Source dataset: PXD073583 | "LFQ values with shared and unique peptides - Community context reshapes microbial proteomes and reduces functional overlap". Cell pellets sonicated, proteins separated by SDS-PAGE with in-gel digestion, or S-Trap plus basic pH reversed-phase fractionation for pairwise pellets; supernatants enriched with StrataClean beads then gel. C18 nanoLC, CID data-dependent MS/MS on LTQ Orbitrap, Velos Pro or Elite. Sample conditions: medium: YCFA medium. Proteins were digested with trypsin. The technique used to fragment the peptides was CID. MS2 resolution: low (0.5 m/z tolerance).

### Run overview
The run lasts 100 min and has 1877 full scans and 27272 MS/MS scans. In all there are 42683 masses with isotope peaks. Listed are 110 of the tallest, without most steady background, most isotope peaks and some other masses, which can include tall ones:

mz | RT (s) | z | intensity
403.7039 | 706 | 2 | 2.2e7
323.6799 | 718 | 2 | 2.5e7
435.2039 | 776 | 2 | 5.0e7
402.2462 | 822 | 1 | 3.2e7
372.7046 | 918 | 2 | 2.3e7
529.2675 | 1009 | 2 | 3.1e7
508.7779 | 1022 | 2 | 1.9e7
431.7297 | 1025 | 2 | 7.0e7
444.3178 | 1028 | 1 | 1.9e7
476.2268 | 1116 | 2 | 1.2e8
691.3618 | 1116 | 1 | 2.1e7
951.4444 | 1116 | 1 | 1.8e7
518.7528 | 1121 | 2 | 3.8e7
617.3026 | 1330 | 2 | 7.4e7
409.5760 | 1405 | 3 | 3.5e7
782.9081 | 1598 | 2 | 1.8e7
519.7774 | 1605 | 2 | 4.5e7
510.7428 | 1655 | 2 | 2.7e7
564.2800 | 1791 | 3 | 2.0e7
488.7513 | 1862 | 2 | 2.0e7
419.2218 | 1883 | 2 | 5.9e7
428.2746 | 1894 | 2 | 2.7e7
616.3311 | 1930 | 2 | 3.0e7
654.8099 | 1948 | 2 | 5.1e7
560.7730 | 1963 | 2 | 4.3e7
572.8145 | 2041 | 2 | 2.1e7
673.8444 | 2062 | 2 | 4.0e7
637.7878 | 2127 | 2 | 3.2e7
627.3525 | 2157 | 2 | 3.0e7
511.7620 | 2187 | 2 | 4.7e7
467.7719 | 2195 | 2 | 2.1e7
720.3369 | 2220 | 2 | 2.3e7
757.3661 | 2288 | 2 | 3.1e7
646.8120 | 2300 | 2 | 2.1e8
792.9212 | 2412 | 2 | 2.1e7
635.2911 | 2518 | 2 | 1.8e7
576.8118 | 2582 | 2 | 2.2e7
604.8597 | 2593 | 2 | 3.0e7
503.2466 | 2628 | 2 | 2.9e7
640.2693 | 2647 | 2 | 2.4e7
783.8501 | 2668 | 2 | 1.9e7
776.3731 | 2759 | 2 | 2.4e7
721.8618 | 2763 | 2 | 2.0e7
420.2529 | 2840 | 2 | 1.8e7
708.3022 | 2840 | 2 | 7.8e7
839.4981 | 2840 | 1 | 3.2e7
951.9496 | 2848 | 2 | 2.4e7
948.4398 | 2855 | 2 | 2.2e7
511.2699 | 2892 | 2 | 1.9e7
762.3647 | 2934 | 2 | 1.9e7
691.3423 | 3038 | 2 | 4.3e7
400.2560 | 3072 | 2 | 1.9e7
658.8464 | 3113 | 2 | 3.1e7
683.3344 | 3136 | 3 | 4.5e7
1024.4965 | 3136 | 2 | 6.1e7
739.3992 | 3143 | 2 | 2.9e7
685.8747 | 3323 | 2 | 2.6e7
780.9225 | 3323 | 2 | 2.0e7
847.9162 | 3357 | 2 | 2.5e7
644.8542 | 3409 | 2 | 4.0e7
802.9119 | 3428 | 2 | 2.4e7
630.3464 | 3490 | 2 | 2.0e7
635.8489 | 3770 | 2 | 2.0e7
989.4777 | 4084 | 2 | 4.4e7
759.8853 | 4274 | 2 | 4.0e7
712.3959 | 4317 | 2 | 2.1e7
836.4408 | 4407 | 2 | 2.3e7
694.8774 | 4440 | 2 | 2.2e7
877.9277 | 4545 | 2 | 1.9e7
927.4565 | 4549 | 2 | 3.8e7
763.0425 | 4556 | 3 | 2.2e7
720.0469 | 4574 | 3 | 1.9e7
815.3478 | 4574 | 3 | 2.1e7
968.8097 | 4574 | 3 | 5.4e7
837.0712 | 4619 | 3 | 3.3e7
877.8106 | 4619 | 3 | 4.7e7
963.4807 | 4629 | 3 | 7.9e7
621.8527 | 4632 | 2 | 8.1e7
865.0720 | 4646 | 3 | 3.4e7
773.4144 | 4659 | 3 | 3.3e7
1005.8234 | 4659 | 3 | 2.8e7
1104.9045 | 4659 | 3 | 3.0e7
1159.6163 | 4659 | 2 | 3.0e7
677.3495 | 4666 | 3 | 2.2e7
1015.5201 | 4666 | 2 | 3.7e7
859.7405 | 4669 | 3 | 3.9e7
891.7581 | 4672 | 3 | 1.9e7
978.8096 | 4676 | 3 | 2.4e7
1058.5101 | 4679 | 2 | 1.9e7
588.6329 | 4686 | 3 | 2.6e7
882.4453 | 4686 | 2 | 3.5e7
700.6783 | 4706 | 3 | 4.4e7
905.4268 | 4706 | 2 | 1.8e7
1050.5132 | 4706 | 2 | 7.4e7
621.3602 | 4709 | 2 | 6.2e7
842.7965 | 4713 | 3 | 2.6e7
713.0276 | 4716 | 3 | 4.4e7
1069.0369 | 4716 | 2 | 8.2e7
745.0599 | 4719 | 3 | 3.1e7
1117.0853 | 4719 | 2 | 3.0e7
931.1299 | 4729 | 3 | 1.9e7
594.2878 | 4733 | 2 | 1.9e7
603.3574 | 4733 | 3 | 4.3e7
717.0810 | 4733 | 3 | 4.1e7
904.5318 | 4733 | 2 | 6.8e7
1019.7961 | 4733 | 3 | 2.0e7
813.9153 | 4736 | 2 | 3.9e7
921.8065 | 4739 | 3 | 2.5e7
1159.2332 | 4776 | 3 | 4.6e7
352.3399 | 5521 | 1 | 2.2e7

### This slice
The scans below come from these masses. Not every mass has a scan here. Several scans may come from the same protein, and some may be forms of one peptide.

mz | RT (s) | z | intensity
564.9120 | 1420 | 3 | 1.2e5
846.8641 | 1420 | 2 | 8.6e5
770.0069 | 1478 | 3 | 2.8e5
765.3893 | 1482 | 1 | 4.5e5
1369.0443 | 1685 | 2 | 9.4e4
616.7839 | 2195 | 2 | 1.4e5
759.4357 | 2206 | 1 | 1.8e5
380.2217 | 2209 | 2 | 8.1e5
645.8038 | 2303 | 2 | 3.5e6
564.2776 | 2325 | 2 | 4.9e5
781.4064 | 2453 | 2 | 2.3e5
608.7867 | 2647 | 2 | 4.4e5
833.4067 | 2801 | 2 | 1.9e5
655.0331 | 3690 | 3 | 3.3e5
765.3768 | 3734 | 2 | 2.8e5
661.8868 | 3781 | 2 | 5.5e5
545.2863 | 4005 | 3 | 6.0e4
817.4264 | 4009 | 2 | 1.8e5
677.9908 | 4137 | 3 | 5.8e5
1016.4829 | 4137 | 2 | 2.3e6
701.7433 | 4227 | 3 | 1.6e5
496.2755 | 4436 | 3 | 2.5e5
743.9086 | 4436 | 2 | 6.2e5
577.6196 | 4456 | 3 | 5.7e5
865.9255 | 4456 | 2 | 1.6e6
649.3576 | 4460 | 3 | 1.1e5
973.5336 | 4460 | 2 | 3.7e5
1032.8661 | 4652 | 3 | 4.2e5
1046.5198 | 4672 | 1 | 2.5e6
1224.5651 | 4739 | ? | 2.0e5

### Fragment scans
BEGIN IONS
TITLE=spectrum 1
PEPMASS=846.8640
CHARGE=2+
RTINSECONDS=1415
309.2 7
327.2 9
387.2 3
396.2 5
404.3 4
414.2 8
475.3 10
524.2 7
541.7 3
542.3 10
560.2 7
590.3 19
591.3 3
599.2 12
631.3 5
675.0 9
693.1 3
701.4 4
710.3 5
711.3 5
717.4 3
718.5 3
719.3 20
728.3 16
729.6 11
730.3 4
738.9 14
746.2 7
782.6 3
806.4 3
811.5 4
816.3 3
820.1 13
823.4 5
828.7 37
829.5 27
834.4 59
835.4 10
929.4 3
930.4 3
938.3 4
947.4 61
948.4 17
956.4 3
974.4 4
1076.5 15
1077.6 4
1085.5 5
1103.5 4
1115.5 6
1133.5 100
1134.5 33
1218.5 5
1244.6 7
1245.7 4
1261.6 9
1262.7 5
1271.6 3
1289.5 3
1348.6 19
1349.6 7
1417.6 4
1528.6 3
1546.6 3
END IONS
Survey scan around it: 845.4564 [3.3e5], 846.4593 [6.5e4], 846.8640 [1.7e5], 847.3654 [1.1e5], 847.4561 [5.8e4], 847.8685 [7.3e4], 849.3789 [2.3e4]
Hits:
* ESQSQGELDEDAQEK (high, 99%)
Peak annotations: 327.2 -> b3-H2O, 387.2 -> y3-NH3, 414.2 -> b4-H2O, 475.3 -> y4, 542.3 -> b5-H2O, 560.2 -> b5, 590.3 -> y5, 591.3 -> y5+i, 599.2 -> b6-H2O, 631.3 -> y11^2, 675.0 -> y12^2, 701.4 -> y6-H2O, 719.3 -> y6, 728.3 -> b7-H2O, 738.9 -> y13^2, 746.2 -> b7, 816.3 -> y7-H2O, 834.4 -> y7, 835.4 -> y7+i, 929.4 -> y8-H2O, 947.4 -> y8, 948.4 -> y8+i, 956.4 -> b9-H2O, 974.4 -> b9, 1076.5 -> y9, 1077.6 -> y9+i, 1085.5 -> b10-H2O, 1103.5 -> b10, 1115.5 -> y10-H2O, 1133.5 -> y10, 1134.5 -> y10+i, 1218.5 -> b11, 1244.6 -> y11-NH3, 1245.7 -> y11-NH3+i, 1261.6 -> y11, 1262.7 -> y11+i, 1271.6 -> b12-H2O, 1289.5 -> b12, 1348.6 -> y12, 1349.6 -> y12+i, 1417.6 -> b13, 1528.6 -> b14-H2O

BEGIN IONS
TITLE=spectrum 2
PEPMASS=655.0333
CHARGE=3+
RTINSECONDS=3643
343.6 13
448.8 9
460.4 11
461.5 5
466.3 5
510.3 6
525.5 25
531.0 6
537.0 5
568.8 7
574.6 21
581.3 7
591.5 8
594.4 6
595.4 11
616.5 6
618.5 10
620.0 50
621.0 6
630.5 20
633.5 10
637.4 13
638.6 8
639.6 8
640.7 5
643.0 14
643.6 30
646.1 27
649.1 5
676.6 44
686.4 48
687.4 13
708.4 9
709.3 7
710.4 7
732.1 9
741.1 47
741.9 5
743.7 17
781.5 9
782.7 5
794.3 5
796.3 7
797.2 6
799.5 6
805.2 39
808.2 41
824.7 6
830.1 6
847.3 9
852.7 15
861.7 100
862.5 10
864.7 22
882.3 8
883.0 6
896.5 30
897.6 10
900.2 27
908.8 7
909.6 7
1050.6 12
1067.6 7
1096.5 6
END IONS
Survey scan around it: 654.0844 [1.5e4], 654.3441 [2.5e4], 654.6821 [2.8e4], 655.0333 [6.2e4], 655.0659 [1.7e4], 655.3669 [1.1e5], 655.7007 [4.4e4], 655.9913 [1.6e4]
Hits:
* QLLQELGREPLPEEIAK (high, 99%)
Peak annotations: 343.6 -> y6^2, 448.8 -> y8^2, 460.4 -> y4, 466.3 -> b4-NH3, 525.5 -> b9-H2O^2, 591.5 -> y10^2, 594.4 -> b5-H2O, 595.4 -> b5-NH3, 620.0 -> y11^2, 630.5 -> b11-H2O^2, 676.6 -> y12^2, 686.4 -> y6, 687.4 -> y6+i, 708.4 -> b6-NH3, 732.1 -> y13-H2O^2, 741.1 -> y13^2, 781.5 -> y7-H2O, 782.7 -> y7-H2O+i, 799.5 -> y7, 805.2 -> y14^2, 808.2 -> b14-H2O^2, 861.7 -> y15^2, 864.7 -> b15-H2O^2, 896.5 -> y8, 897.6 -> y8+i, 900.2 -> b16-H2O^2, 1067.6 -> b9

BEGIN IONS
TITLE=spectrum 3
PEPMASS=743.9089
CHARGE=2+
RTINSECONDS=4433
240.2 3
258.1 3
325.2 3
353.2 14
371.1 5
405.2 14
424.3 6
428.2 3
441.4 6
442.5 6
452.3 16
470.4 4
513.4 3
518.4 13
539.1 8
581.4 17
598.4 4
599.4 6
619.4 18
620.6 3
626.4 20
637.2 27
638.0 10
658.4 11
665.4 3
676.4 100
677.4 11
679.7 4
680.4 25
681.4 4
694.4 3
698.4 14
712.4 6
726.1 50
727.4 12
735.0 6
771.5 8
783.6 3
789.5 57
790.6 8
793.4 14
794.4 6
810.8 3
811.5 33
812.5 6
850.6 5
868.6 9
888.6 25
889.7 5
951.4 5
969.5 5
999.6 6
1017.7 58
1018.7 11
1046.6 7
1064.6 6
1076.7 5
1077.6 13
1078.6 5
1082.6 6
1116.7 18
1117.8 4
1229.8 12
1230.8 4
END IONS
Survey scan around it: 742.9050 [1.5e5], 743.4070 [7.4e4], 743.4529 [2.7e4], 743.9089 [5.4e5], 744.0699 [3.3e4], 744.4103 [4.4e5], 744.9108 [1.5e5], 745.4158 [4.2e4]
Hits:
* EQLVEVLGTLTER (high, 99%)
Peak annotations: 240.2 -> b2-H2O, 258.1 -> b2, 353.2 -> b3-H2O, 371.1 -> b3, 405.2 -> y3, 452.3 -> b4-H2O, 470.4 -> b4, 518.4 -> y4, 581.4 -> b5-H2O, 599.4 -> b5, 619.4 -> y5, 620.6 -> y5+i, 658.4 -> y6-H2O, 676.4 -> y6, 677.4 -> y6+i, 680.4 -> b6-H2O, 698.4 -> b6, 735.0 -> precursor-H2O^2, 771.5 -> y7-H2O, 783.6 -> a7, 789.5 -> y7, 790.6 -> y7+i, 811.5 -> b7, 812.5 -> b7+i, 850.6 -> b8-H2O, 868.6 -> b8, 888.6 -> y8, 889.7 -> y8+i, 969.5 -> b9, 999.6 -> y9-H2O, 1017.7 -> y9, 1018.7 -> y9+i, 1082.6 -> b10, 1116.7 -> y10, 1117.8 -> y10+i, 1229.8 -> y11, 1230.8 -> y11+i

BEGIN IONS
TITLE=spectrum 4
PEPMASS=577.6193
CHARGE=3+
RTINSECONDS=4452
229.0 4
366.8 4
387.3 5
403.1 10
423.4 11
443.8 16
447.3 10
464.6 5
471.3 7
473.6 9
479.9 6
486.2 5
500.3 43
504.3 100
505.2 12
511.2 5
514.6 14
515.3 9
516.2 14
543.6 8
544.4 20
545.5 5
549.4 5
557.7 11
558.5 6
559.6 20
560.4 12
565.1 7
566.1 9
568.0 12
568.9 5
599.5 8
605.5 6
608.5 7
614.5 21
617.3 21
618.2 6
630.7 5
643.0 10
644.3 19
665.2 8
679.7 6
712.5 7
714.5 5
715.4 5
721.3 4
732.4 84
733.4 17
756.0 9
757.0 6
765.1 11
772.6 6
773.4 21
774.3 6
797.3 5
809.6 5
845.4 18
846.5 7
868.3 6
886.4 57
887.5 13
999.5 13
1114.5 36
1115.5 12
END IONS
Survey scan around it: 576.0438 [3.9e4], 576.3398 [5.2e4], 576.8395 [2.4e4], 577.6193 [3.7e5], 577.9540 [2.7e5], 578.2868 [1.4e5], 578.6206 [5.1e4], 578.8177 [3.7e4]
Hits:
* SDAELQELIDLGNDAK (high, 99%)
Peak annotations: 366.8 -> y7^2, 403.1 -> b4, 423.4 -> y8^2, 443.8 -> b8^2, 447.3 -> y4, 479.9 -> y9^2, 486.2 -> y5-H2O, 500.3 -> b9^2, 504.3 -> y5, 505.2 -> y5+i, 516.2 -> b5, 544.4 -> y10^2, 557.7 -> b10^2, 605.5 -> b11-H2O^2, 608.5 -> y11^2, 614.5 -> b11^2, 617.3 -> y6, 618.2 -> y6+i, 643.0 -> b12^2, 644.3 -> b6, 665.2 -> y12^2, 715.4 -> y7-NH3, 732.4 -> y7, 733.4 -> y7+i, 756.0 -> y14-H2O^2, 765.1 -> y14^2, 773.4 -> b7, 774.3 -> b7+i, 845.4 -> y8, 846.5 -> y8+i, 886.4 -> b8, 887.5 -> b8+i, 999.5 -> b9, 1114.5 -> b10, 1115.5 -> b10+i

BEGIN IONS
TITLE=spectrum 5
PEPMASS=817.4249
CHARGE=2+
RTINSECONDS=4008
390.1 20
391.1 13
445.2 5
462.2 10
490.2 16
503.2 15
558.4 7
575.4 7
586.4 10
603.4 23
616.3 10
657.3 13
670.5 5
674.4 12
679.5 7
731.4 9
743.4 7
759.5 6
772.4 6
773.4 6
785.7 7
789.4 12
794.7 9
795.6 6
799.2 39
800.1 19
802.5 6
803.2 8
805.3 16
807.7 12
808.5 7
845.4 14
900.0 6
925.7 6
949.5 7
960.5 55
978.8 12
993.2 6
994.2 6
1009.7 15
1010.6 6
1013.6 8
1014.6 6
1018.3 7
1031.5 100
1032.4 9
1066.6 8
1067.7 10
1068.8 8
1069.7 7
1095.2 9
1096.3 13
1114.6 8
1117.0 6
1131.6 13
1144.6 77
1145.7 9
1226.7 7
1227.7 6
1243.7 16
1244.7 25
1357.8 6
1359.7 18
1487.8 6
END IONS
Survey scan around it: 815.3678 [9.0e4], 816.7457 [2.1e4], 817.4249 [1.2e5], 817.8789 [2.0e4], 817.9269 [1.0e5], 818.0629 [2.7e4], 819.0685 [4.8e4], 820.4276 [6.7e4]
Hits:
* LYNVLADNDLLDQK (high, 99%)
Peak annotations: 390.1 -> y3, 462.2 -> a4, 490.2 -> b4, 503.2 -> y4, 575.4 -> a5, 586.4 -> b5-NH3, 603.4 -> b5, 616.3 -> y5, 657.3 -> b6-NH3, 670.5 -> y12-H2O^2, 674.4 -> b6, 679.5 -> y12^2, 731.4 -> y6, 772.4 -> b7-NH3, 789.4 -> b7, 845.4 -> y7, 960.5 -> y8, 1031.5 -> y9, 1032.4 -> y9+i, 1114.6 -> b10-NH3, 1131.6 -> b10, 1144.6 -> y10, 1145.7 -> y10+i, 1243.7 -> y11, 1244.7 -> b11, 1357.8 -> y12, 1359.7 -> b12, 1487.8 -> b13

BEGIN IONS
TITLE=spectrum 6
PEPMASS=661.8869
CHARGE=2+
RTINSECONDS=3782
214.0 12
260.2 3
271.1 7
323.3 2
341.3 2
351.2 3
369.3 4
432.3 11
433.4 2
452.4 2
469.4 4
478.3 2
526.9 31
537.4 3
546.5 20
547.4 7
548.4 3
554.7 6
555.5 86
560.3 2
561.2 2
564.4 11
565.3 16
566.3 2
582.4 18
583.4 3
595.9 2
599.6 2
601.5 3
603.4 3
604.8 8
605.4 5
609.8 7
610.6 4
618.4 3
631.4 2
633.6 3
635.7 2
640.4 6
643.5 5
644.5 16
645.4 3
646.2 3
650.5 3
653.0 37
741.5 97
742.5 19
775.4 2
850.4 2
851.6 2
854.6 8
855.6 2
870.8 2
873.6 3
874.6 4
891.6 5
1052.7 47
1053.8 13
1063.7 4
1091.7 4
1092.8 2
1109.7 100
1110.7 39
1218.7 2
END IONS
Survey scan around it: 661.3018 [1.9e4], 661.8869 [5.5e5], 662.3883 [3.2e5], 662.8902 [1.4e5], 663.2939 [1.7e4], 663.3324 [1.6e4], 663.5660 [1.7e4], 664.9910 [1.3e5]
Hits:
* NVGPTIPLVGDLK (high, 99%)
Peak annotations: 214.0 -> b2, 260.2 -> y2, 271.1 -> b3, 351.2 -> b4-NH3, 432.3 -> y4, 433.4 -> y4+i, 452.4 -> b5-NH3, 526.9 -> y10^2, 546.5 -> y11-H2O^2, 555.5 -> y11^2, 564.4 -> b6-H2O, 565.3 -> b6-NH3, 566.3 -> b6-NH3+i, 582.4 -> b6, 583.4 -> b6+i, 604.8 -> y12^2, 644.5 -> y6, 645.4 -> y6+i, 653.0 -> precursor-H2O^2, 741.5 -> y7, 742.5 -> y7+i, 775.4 -> b8-NH3, 854.6 -> y8, 855.6 -> y8+i, 873.6 -> b9-H2O, 874.6 -> b9-NH3, 891.6 -> b9, 1052.7 -> y10, 1053.8 -> y10+i, 1063.7 -> b11, 1091.7 -> y11-H2O, 1092.8 -> y11-H2O+i, 1109.7 -> y11, 1110.7 -> y11+i

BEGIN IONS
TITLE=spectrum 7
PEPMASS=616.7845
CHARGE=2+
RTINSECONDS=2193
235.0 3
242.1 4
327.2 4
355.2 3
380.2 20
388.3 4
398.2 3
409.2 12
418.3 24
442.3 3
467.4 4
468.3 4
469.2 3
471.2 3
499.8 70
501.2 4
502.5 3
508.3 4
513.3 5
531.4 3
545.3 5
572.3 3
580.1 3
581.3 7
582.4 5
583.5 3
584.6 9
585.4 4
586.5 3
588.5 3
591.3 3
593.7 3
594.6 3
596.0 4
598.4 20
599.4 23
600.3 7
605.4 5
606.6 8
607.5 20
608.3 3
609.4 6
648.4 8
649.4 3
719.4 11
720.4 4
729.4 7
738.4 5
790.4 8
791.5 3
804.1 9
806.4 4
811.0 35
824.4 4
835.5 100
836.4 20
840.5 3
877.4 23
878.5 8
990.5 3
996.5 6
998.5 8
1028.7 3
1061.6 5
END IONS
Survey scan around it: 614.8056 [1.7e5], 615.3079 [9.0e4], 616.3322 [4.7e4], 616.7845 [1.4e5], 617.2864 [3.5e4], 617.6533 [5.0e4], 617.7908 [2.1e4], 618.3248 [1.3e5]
Hits:
* FSYPETVSM[Oxidation]R (high, 99%)
Peak annotations: 380.2 -> b3-H2O, 398.2 -> b3, 409.2 -> y3, 418.3 -> y7^2, 467.4 -> a4, 499.8 -> y8^2, 508.3 -> y4, 591.3 -> y5-H2O, 609.4 -> y5, 738.4 -> y6, 806.4 -> b7-H2O, 824.4 -> b7, 835.5 -> y7, 836.4 -> y7+i, 998.5 -> y8

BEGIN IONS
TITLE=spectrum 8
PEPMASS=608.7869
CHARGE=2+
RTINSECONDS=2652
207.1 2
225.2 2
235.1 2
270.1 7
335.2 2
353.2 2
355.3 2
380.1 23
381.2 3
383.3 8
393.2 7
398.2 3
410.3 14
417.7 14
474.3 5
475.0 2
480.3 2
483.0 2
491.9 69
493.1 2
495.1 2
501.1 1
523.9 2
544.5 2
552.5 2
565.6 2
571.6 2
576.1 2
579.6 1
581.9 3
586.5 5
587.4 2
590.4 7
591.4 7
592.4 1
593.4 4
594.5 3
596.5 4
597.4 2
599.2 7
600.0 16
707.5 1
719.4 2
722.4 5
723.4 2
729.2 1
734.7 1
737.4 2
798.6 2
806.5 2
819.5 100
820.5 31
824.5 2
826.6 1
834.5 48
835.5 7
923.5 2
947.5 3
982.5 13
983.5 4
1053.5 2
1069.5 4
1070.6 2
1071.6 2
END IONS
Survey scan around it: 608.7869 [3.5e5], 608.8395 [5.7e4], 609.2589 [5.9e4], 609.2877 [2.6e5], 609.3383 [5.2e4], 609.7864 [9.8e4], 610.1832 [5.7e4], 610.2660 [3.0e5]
Compared with scan 7, the neutral mass is about 16.00 Da lighter. Shared peaks include that scan's b3 and b7. Moved by the same mass, divided by the ion's charge: scan 7's y3 to 393.2, y5 to 593.4, y6 to 722.4, y7 to 819.5, y7^2 to 410.3.
Hits:
* FSYPETVSMR (high, 99%)
Peak annotations: 235.1 -> b2, 380.1 -> b3-H2O, 393.2 -> y3, 398.2 -> b3, 410.3 -> y7^2, 474.3 -> y4-H2O, 491.9 -> y8^2, 593.4 -> y5, 600.0 -> precursor-H2O^2, 722.4 -> y6, 723.4 -> y6+i, 806.5 -> b7-H2O, 819.5 -> y7, 820.5 -> y7+i, 824.5 -> b7, 982.5 -> y8, 983.5 -> y8+i, 1069.5 -> y9, 1070.6 -> y9+i

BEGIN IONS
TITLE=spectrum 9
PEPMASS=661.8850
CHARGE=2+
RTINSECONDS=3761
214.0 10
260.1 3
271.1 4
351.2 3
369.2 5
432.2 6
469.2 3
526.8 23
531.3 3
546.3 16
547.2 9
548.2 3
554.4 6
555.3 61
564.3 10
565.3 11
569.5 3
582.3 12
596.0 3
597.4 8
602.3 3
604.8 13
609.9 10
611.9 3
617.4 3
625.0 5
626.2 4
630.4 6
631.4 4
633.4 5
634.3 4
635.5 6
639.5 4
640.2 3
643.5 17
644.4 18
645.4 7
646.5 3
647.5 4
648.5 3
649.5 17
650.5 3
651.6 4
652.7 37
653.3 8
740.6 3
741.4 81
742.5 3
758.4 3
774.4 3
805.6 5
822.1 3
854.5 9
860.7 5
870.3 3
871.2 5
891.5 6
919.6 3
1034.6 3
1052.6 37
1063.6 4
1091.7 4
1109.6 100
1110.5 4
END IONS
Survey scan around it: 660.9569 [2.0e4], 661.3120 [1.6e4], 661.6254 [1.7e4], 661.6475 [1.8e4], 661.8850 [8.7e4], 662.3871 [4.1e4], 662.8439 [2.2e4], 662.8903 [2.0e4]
The same precursor as scan 6 and at about the same time. Shared peaks include that scan's y6, y7, y8, y10, y10^2, y11, y11^2 and y12^2.
Hits:
* NVGPTIPLVGDLK (high, 99%)
Peak annotations: 214.0 -> b2, 260.1 -> y2, 271.1 -> b3, 351.2 -> b4-NH3, 432.2 -> y4, 469.2 -> b5, 526.8 -> y10^2, 531.3 -> y5, 546.3 -> y11-H2O^2, 555.3 -> y11^2, 564.3 -> b6-H2O, 565.3 -> b6-NH3, 582.3 -> b6, 604.8 -> y12^2, 644.4 -> y6, 645.4 -> y6+i, 652.7 -> precursor-H2O^2, 741.4 -> y7, 742.5 -> y7+i, 774.4 -> b8-H2O, 854.5 -> y8, 891.5 -> b9, 1034.6 -> y10-H2O, 1052.6 -> y10, 1063.6 -> b11, 1091.7 -> y11-H2O, 1109.6 -> y11, 1110.5 -> y11+i

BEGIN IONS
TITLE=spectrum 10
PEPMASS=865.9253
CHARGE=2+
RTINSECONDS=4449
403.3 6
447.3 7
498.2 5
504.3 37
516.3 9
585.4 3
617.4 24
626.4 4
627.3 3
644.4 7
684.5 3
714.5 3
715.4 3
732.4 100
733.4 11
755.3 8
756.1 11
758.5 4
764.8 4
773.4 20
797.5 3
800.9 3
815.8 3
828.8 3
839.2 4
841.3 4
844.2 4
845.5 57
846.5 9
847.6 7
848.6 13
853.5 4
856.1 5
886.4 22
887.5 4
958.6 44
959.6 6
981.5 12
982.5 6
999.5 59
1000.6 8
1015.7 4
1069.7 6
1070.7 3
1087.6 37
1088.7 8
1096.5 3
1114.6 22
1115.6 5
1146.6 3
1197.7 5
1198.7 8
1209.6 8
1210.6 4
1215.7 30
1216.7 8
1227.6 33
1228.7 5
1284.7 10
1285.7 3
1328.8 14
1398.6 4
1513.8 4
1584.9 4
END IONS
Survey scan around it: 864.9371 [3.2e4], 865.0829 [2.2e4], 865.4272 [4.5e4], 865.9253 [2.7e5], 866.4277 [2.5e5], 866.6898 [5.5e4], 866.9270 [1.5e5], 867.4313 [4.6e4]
The same neutral mass as scan 4, at another charge and at about the same time. Shared peaks include that scan's b8, b9, b10, y4, y5, y6, y7 and y8.
Hits:
* SDAELQELIDLGNDAK (high, 99%)
Peak annotations: 403.3 -> b4, 447.3 -> y4, 498.2 -> b5-H2O, 504.3 -> y5, 516.3 -> b5, 617.4 -> y6, 626.4 -> b6-H2O, 644.4 -> b6, 715.4 -> y7-NH3, 732.4 -> y7, 733.4 -> y7+i, 755.3 -> b7-H2O, 756.1 -> y14-H2O^2, 773.4 -> b7, 845.5 -> y8, 846.5 -> y8+i, 886.4 -> b8, 887.5 -> b8+i, 958.6 -> y9, 959.6 -> y9+i, 981.5 -> b9-H2O, 999.5 -> b9, 1000.6 -> b9+i, 1069.7 -> y10-H2O, 1070.7 -> y10-H2O+i, 1087.6 -> y10, 1088.7 -> y10+i, 1096.5 -> b10-H2O, 1114.6 -> b10, 1115.6 -> b10+i, 1197.7 -> y11-H2O, 1198.7 -> y11-NH3, 1209.6 -> b11-H2O, 1215.7 -> y11, 1216.7 -> y11+i, 1227.6 -> b11, 1228.7 -> b11+i, 1284.7 -> b12, 1285.7 -> b12+i, 1328.8 -> y12, 1398.6 -> b13, 1513.8 -> b14, 1584.9 -> b15

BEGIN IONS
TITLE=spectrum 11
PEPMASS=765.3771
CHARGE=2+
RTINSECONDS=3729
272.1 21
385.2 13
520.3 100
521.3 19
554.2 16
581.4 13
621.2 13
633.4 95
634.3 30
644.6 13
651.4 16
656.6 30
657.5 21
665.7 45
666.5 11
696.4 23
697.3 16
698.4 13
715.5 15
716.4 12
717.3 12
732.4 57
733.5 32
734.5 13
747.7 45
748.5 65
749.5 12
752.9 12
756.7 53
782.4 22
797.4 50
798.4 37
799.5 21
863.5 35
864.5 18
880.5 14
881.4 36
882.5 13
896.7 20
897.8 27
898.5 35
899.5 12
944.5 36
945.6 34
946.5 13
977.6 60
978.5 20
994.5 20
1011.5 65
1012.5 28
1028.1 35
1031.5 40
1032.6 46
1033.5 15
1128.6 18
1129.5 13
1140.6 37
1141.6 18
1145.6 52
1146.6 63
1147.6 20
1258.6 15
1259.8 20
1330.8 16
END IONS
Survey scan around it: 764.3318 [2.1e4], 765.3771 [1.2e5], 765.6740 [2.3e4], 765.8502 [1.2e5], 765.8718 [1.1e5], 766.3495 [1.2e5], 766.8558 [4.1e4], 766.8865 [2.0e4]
Hits:
* SLALNSFTDTDFAK (high, 99%)
Peak annotations: 272.1 -> b3, 385.2 -> b4, 581.4 -> y5, 665.7 -> y12^2, 696.4 -> y6, 756.7 -> precursor-H2O^2, 797.4 -> y7, 944.5 -> y8, 1031.5 -> y9, 1032.6 -> b10-H2O, 1145.6 -> y10, 1258.6 -> y11

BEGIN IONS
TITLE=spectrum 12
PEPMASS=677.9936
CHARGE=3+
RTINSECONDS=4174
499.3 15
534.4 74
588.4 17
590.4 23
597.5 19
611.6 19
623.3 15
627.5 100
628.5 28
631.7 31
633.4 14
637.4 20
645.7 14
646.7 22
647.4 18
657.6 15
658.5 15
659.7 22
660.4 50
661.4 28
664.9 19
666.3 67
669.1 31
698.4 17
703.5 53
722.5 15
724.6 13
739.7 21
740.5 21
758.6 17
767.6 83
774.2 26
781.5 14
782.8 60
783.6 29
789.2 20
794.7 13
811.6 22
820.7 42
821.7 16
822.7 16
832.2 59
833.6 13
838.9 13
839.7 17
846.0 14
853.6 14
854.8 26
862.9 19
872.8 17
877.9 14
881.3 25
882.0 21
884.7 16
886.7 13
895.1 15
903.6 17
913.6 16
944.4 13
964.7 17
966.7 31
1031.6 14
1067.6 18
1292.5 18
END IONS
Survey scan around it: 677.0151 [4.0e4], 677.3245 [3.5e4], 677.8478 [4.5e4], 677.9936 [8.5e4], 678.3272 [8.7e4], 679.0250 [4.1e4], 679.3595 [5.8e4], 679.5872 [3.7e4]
Hits:
* FMTSGGMGTMGYAIPAALGAK (fairly high, 90%)
Peak annotations: 611.6 -> b12^2, 627.5 -> y7, 628.5 -> y7+i, 703.5 -> b14^2, 722.5 -> y8-H2O, 740.5 -> y8, 811.6 -> y9, 1031.6 -> y11, 1292.5 -> b13

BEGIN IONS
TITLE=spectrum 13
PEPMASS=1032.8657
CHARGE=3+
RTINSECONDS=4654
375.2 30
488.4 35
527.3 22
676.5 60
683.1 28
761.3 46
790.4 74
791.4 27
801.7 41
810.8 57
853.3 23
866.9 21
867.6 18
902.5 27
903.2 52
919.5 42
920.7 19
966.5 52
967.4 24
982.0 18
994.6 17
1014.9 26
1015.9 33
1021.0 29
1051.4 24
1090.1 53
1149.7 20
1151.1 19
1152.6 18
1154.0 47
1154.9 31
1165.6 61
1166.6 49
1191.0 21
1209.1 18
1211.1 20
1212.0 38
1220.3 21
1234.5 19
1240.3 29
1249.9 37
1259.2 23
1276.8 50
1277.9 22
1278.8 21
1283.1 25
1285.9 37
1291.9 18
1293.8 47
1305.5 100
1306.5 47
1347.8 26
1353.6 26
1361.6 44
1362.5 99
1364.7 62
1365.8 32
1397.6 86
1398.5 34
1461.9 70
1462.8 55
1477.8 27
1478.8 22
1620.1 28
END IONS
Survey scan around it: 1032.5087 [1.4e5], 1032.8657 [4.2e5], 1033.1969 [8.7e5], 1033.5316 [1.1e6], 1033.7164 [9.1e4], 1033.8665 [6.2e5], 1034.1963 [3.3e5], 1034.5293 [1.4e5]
Hits:
* EIGKVPLLNADQEIVLAQDMENGMLAER (high, 99%)
Peak annotations: 375.2 -> y3, 488.4 -> y4, 527.3 -> b5, 676.5 -> y6, 683.1 -> y12^2, 761.3 -> b14^2, 790.4 -> y7, 791.4 -> y7+i, 801.7 -> b15-H2O^2, 810.8 -> b15^2, 902.5 -> y8-NH3 or b17^2, 919.5 -> y8, 920.7 -> y8+i, 966.5 -> b18^2, 1154.0 -> b21^2, 1165.6 -> y10, 1166.6 -> y10+i, 1211.1 -> b22^2, 1285.9 -> y23^2, 1293.8 -> y11, 1305.5 -> b24^2, 1347.8 -> y12-NH3, 1361.6 -> b25^2, 1364.7 -> y12, 1365.8 -> y12+i, 1397.6 -> b26^2, 1461.9 -> b27^2, 1477.8 -> y13, 1478.8 -> y13+i, 1620.1 -> b15

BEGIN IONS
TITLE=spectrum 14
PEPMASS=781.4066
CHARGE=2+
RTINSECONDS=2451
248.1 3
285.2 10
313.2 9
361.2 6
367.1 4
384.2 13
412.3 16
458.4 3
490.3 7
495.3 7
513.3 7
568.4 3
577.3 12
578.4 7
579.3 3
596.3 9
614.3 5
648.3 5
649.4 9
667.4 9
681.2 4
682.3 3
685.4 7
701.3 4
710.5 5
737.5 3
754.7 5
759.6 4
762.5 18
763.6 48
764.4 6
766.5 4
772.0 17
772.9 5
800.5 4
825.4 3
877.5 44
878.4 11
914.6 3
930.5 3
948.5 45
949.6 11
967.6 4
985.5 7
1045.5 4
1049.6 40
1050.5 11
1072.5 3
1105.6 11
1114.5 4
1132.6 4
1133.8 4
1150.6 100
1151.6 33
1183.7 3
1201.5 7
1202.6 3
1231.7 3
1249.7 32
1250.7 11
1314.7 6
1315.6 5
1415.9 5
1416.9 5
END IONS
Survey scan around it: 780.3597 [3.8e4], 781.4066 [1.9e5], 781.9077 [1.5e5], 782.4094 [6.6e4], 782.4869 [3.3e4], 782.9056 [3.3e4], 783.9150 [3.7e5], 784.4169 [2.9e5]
Hits:
* AAGLVTTADNASELTK (high, 99%)
Peak annotations: 248.1 -> y2, 285.2 -> a4, 313.2 -> b4, 361.2 -> y3, 384.2 -> a5, 412.3 -> b5, 490.3 -> y4, 495.3 -> b6-H2O, 513.3 -> b6, 577.3 -> y5, 596.3 -> b7-H2O, 614.3 -> b7, 648.3 -> y6, 667.4 -> b8-H2O, 685.4 -> b8, 710.5 -> y14^2, 762.5 -> y7, 800.5 -> b9, 877.5 -> y8, 878.4 -> y8+i, 914.6 -> b10, 930.5 -> y9-H2O, 948.5 -> y9, 949.6 -> y9+i, 967.6 -> b11-H2O, 985.5 -> b11, 1049.6 -> y10, 1050.5 -> y10+i, 1072.5 -> b12, 1132.6 -> y11-H2O, 1133.8 -> y11-H2O+i, 1150.6 -> y11, 1151.6 -> y11+i, 1183.7 -> b13-H2O, 1201.5 -> b13, 1202.6 -> b13+i, 1231.7 -> y12-H2O, 1249.7 -> y12, 1250.7 -> y12+i, 1314.7 -> b14, 1315.6 -> b14+i, 1415.9 -> b15, 1416.9 -> b15+i

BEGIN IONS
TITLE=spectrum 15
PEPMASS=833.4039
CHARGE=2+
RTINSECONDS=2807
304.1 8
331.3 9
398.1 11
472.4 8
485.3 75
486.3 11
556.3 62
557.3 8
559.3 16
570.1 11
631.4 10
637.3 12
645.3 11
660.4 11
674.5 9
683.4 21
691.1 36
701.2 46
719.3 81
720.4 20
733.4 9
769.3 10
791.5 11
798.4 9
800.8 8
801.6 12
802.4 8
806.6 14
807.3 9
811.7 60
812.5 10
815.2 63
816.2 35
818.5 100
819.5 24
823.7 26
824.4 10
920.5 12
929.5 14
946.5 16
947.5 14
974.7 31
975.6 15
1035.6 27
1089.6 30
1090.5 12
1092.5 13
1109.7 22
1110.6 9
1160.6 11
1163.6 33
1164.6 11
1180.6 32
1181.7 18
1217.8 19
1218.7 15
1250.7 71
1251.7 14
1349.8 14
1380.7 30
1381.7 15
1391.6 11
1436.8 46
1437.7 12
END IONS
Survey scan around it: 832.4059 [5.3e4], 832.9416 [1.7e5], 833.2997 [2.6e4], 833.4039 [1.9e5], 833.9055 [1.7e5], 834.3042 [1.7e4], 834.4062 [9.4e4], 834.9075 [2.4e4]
Hits:
* TQSVSQDEMTDIALK (high, 99%)
Peak annotations: 331.3 -> y3, 485.3 -> b5-H2O, 559.3 -> y5, 631.4 -> b6, 660.4 -> y6, 719.3 -> y13^2, 791.5 -> y7, 824.4 -> precursor-H2O^2, 920.5 -> y8, 1035.6 -> y9, 1089.6 -> b10-H2O, 1163.6 -> y10, 1164.6 -> y10+i, 1250.7 -> y11, 1251.7 -> y11+i, 1349.8 -> y12, 1436.8 -> y13, 1437.7 -> y13+i

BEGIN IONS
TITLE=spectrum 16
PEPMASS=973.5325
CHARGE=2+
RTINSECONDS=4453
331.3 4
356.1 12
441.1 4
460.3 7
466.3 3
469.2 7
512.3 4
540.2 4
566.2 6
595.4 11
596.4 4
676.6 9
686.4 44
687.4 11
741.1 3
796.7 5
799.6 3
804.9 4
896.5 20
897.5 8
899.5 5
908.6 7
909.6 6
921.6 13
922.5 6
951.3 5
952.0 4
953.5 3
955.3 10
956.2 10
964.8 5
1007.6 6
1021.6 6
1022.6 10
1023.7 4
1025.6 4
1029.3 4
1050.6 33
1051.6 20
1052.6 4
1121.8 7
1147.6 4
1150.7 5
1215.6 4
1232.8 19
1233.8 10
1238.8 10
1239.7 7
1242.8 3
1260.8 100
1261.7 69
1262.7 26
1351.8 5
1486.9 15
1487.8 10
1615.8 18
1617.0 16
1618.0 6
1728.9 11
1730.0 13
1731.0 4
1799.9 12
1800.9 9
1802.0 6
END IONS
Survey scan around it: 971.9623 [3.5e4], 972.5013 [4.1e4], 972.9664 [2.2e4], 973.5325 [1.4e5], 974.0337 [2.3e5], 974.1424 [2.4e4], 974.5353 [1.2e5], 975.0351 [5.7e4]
Relative to scan 2, this peptide measures about 17.03 Da lighter. Shared peaks include scan 2's y4, y6, y7, y8, y12^2 and y13^2. Shifted by that mass: scan 2's b9 to 1050.6.
Hits:
* [Gln->pyro-Glu]-QLLQELGREPLPEEIAK (high, 99%)
Peak annotations: 331.3 -> y3, 460.3 -> y4, 466.3 -> b4, 595.4 -> b5, 596.4 -> b5+i, 676.6 -> y12^2, 686.4 -> y6, 687.4 -> y6+i, 741.1 -> y13^2, 799.6 -> y7, 896.5 -> y8, 897.5 -> y8+i, 921.6 -> b8, 922.5 -> b8+i, 964.8 -> precursor-H2O^2, 1007.6 -> y9-H2O, 1022.6 -> a9, 1025.6 -> y9, 1050.6 -> b9, 1051.6 -> b9+i, 1147.6 -> b10, 1232.8 -> a11, 1238.8 -> y11, 1239.7 -> y11+i, 1242.8 -> b11-H2O, 1260.8 -> b11, 1261.7 -> b11+i, 1351.8 -> y12, 1486.9 -> b13, 1487.8 -> b13+i, 1615.8 -> b14, 1617.0 -> b14+i, 1728.9 -> b15, 1730.0 -> b15+i, 1799.9 -> b16, 1800.9 -> b16+i

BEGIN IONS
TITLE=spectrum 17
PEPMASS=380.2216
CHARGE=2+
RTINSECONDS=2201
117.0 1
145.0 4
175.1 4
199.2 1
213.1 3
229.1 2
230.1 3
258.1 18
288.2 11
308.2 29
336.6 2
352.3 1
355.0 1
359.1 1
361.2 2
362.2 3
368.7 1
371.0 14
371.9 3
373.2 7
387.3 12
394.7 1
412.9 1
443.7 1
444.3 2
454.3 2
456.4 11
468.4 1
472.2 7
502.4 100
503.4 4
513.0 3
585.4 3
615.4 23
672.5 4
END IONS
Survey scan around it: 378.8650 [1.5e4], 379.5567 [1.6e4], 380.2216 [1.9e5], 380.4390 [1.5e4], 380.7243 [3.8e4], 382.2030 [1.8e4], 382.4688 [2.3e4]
Hits:
* SGIDVLR (high, 99%)
Peak annotations: 145.0 -> b2, 175.1 -> y1, 230.1 -> a3, 258.1 -> b3, 288.2 -> y2, 308.2 -> y5^2, 371.0 -> precursor-H2O^2, 373.2 -> b4, 387.3 -> y3, 444.3 -> a5, 472.2 -> b5, 502.4 -> y4, 503.4 -> y4+i, 585.4 -> b6, 615.4 -> y5, 672.5 -> y6

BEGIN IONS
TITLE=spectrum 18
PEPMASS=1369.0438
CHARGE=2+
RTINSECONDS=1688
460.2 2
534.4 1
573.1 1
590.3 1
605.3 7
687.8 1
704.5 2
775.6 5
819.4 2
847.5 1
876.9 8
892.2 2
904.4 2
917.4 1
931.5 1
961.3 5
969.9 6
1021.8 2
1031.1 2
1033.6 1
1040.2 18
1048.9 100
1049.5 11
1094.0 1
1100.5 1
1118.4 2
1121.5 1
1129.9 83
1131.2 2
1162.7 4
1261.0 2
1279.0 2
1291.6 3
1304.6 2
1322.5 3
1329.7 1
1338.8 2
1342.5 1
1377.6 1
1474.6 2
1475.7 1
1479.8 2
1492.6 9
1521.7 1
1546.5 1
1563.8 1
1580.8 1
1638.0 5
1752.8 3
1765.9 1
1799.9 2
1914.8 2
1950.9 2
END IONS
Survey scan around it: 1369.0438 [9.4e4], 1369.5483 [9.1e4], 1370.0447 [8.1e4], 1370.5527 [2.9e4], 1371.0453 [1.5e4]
Hits: no peptide assigned

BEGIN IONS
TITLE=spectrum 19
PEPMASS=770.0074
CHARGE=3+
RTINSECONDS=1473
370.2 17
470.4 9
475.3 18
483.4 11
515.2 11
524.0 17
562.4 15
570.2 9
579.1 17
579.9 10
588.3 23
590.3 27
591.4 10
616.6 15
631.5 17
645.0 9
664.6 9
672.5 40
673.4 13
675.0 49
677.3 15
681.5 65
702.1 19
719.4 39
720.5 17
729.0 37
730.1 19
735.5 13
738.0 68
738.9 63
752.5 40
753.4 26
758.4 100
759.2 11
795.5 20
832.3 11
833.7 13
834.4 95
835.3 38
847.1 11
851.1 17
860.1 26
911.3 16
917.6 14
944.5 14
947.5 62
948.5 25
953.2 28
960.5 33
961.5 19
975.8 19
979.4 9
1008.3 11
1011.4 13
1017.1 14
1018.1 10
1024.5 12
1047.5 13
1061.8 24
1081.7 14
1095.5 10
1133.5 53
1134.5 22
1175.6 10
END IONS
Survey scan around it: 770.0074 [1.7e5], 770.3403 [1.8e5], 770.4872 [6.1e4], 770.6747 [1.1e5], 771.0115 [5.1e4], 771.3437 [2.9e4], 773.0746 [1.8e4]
Against scan 1, the neutral mass is about 615.29 Da heavier. Shared peaks include that scan's y4, y5, y6, y7, y8, y10, y11^2 and y12^2. Moved by the same mass: that scan's b5 to 1175.6 (b11 here).
Hits:
* ADTAEKESQSQGELDEDAQEK (high, 99%)
Peak annotations: 475.3 -> y4, 588.3 -> b11^2 or a6, 590.3 -> y5, 591.4 -> y5+i, 631.5 -> y11^2, 672.5 -> b13-H2O^2, 675.0 -> y12^2, 681.5 -> b13^2, 719.4 -> y6, 720.5 -> y6+i, 729.0 -> b14-H2O^2, 738.0 -> b14^2, 795.5 -> b15^2, 832.3 -> b8, 834.4 -> y7, 835.3 -> y7+i, 847.1 -> y15^2, 851.1 -> b16-H2O^2, 860.1 -> b16^2, 911.3 -> y16^2, 917.6 -> b17^2, 947.5 -> y8, 948.5 -> y8+i, 953.2 -> b18^2, 960.5 -> b9, 961.5 -> b9+i, 1017.1 -> b19^2, 1047.5 -> b10, 1061.8 -> y19^2, 1081.7 -> b20^2, 1133.5 -> y10, 1134.5 -> y10+i, 1175.6 -> b11

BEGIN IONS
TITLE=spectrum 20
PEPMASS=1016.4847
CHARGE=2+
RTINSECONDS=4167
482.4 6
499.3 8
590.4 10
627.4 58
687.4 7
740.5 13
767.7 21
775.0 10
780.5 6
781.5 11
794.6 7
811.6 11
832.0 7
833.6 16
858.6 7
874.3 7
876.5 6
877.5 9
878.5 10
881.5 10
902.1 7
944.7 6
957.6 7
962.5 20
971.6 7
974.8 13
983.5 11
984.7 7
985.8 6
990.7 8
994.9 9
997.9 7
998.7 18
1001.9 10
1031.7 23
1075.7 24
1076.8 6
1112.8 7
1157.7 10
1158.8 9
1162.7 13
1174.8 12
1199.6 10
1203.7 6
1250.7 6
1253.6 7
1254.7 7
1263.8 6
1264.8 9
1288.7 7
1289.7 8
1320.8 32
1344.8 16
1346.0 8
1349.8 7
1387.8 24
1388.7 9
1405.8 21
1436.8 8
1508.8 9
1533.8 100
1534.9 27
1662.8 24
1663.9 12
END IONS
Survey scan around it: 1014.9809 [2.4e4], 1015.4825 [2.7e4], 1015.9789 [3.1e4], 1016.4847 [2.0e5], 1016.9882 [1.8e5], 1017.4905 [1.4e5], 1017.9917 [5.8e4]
The same neutral mass as scan 12, in a different charge state and at about the same time. Shared peaks include that scan's y7, y8, y9 and y11.
Hits:
* FMTSGGMGTMGYAIPAALGAK (high, 99%)
Peak annotations: 627.4 -> y7, 740.5 -> y8, 794.6 -> y9-NH3, 811.6 -> y9, 877.5 -> y19^2, 957.6 -> y10-NH3, 974.8 -> y10, 983.5 -> b10-H2O, 984.7 -> b10-H2O+i, 1031.7 -> y11, 1162.7 -> y12, 1203.7 -> b12-H2O, 1263.8 -> y13, 1320.8 -> y14, 1405.8 -> b14, 1508.8 -> y16

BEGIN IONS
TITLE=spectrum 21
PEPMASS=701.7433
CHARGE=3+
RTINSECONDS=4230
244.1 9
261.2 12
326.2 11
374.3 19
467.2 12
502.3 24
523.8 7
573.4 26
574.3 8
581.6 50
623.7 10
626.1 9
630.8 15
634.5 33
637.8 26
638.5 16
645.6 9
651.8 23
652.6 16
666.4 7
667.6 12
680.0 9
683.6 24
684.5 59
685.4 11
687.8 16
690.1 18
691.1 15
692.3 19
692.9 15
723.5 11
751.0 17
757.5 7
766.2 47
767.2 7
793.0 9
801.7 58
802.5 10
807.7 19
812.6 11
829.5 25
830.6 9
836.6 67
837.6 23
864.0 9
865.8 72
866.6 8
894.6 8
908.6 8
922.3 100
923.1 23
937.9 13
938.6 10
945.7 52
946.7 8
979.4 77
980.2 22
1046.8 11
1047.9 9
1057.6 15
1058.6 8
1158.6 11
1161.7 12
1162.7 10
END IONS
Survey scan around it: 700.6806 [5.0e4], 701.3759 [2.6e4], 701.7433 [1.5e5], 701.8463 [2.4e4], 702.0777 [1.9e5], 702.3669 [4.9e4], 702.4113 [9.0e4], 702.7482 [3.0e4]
Hits:
* KGPVLIDIPIDIQQAQINK (high, 99%)
Peak annotations: 261.2 -> y2, 374.3 -> y3, 502.3 -> y4, 523.8 -> b10^2, 573.4 -> y5, 574.3 -> y5+i, 581.6 -> b11^2, 634.5 -> y11^2, 684.5 -> y6-NH3, 685.4 -> y6-NH3+i, 723.5 -> b7, 766.2 -> b14^2, 801.7 -> b15^2, 829.5 -> y7, 830.6 -> y7+i, 836.6 -> b8, 837.6 -> b8+i, 865.8 -> b16^2, 922.3 -> b17^2, 979.4 -> b18^2, 1046.8 -> b10, 1047.9 -> b10+i, 1057.6 -> y9, 1058.6 -> y9+i, 1161.7 -> b11, 1162.7 -> b11+i

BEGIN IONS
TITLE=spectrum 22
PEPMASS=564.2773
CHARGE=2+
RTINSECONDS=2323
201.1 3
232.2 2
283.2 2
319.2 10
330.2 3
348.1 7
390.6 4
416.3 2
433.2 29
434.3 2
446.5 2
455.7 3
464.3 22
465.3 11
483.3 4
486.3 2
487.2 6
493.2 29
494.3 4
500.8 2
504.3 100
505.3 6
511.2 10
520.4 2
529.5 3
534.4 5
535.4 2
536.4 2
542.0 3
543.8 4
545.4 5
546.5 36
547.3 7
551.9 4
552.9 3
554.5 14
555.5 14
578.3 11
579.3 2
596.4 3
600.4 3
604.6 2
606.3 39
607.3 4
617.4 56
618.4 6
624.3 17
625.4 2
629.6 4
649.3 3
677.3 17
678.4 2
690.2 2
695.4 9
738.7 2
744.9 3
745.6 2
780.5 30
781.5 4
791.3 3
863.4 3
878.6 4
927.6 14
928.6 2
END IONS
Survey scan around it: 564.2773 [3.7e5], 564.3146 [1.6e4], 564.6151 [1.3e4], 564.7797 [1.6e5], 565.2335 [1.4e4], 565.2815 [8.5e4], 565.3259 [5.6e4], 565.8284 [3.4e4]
Hits:
* EAFYIANSGR (high, 99%)
Peak annotations: 201.1 -> b2, 232.2 -> y2, 319.2 -> y3, 330.2 -> b3-H2O, 348.1 -> b3, 433.2 -> y4, 434.3 -> y4+i, 464.3 -> y8^2, 483.3 -> a4, 486.3 -> y5-H2O, 487.2 -> y5-NH3, 493.2 -> b4-H2O, 494.3 -> b4-H2O+i, 504.3 -> y5, 505.3 -> y5+i, 511.2 -> b4, 596.4 -> a5, 600.4 -> y6-NH3, 606.3 -> b5-H2O, 607.3 -> b5-H2O+i, 617.4 -> y6, 618.4 -> y6+i, 624.3 -> b5, 625.4 -> b5+i, 677.3 -> b6-H2O, 678.4 -> b6-H2O+i, 695.4 -> b6, 780.5 -> y7, 927.6 -> y8, 928.6 -> y8+i

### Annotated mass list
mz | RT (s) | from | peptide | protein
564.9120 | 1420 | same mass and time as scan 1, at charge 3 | ESQSQGELDEDAQEK | sigA
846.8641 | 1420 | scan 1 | ESQSQGELDEDAQEK | sigA
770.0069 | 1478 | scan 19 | ADTAEKESQSQGELDEDAQEK | sigA
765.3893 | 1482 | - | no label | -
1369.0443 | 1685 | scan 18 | no label | -
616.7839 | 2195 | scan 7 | FSYPETVSM[Oxidation]R | Acetolactate synthase (A0A1M6DX04)
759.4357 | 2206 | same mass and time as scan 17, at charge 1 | SGIDVLR | sigA
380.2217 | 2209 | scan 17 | SGIDVLR | sigA
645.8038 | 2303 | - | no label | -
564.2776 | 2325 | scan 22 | EAFYIANSGR | Acetolactate synthase (A0A1M6DX04)
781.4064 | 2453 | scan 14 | AAGLVTTADNASELTK | 4-amino-4-deoxy-L-arabinose transferase (A0A1M5XVV1)
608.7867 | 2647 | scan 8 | FSYPETVSMR | Acetolactate synthase (A0A1M6DX04)
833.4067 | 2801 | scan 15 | TQSVSQDEMTDIALK | Glycosyl hydrolases family 25 (A0A1M5TAY2)
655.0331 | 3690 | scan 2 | QLLQELGREPLPEEIAK | sigA
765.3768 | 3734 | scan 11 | SLALNSFTDTDFAK | Glycosyl hydrolases family 25 (A0A1M5TAY2)
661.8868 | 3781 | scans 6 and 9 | NVGPTIPLVGDLK | Acetolactate synthase (A0A1M6DX04)
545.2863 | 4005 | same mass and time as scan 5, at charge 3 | LYNVLADNDLLDQK | 4-amino-4-deoxy-L-arabinose transferase (A0A1M5XVV1)
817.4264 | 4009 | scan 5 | LYNVLADNDLLDQK | 4-amino-4-deoxy-L-arabinose transferase (A0A1M5XVV1)
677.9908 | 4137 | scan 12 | FMTSGGMGTMGYAIPAALGAK | Acetolactate synthase (A0A1M6DX04)
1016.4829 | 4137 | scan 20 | FMTSGGMGTMGYAIPAALGAK | Acetolactate synthase (A0A1M6DX04)
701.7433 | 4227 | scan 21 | KGPVLIDIPIDIQQAQINK | Acetolactate synthase (A0A1M6DX04)
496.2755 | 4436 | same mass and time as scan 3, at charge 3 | EQLVEVLGTLTER | sigA
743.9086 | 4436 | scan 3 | EQLVEVLGTLTER | sigA
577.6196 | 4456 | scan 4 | SDAELQELIDLGNDAK | sigA
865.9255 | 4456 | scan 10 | SDAELQELIDLGNDAK | sigA
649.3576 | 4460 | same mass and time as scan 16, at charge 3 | [Gln->pyro-Glu]-QLLQELGREPLPEEIAK | sigA
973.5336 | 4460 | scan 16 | [Gln->pyro-Glu]-QLLQELGREPLPEEIAK | sigA
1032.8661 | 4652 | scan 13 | EIGKVPLLNADQEIVLAQDMENGMLAER | sigA
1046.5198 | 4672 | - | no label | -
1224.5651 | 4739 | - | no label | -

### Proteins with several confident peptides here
- Scans 1, 2, 3, 4, 10, 13, 16, 17 and 19: 7 peptides of RNA polymerase sigma factor SigA (sigA, A0A1M5YIN6, Butyrivibrio fibrisolvens). These scans cover residues 154-174, 222-228, 276-303, 327-342, 435-451 and 508-520 of its 578 residues.
- Scans 5 and 14: 2 peptides of 4-amino-4-deoxy-L-arabinose transferase (SAMN02745229_01358, A0A1M5XVV1, Butyrivibrio fibrisolvens). These scans cover residues 475-504 of its 599 residues.
- Scans 6, 7, 8, 9, 12, 20, 21 and 22: 5 peptides of Acetolactate synthase (SAMN02745229_03603, A0A1M6DX04, Butyrivibrio fibrisolvens). These scans cover residues 140-178, 308-320 and 404-424 of its 542 residues.
- Scans 11 and 15: 2 peptides of Glycosyl hydrolases family 25 (SAMN02745229_00538, A0A1M5TAY2, Butyrivibrio fibrisolvens). These scans cover residues 132-145 and 270-284 of its 362 residues.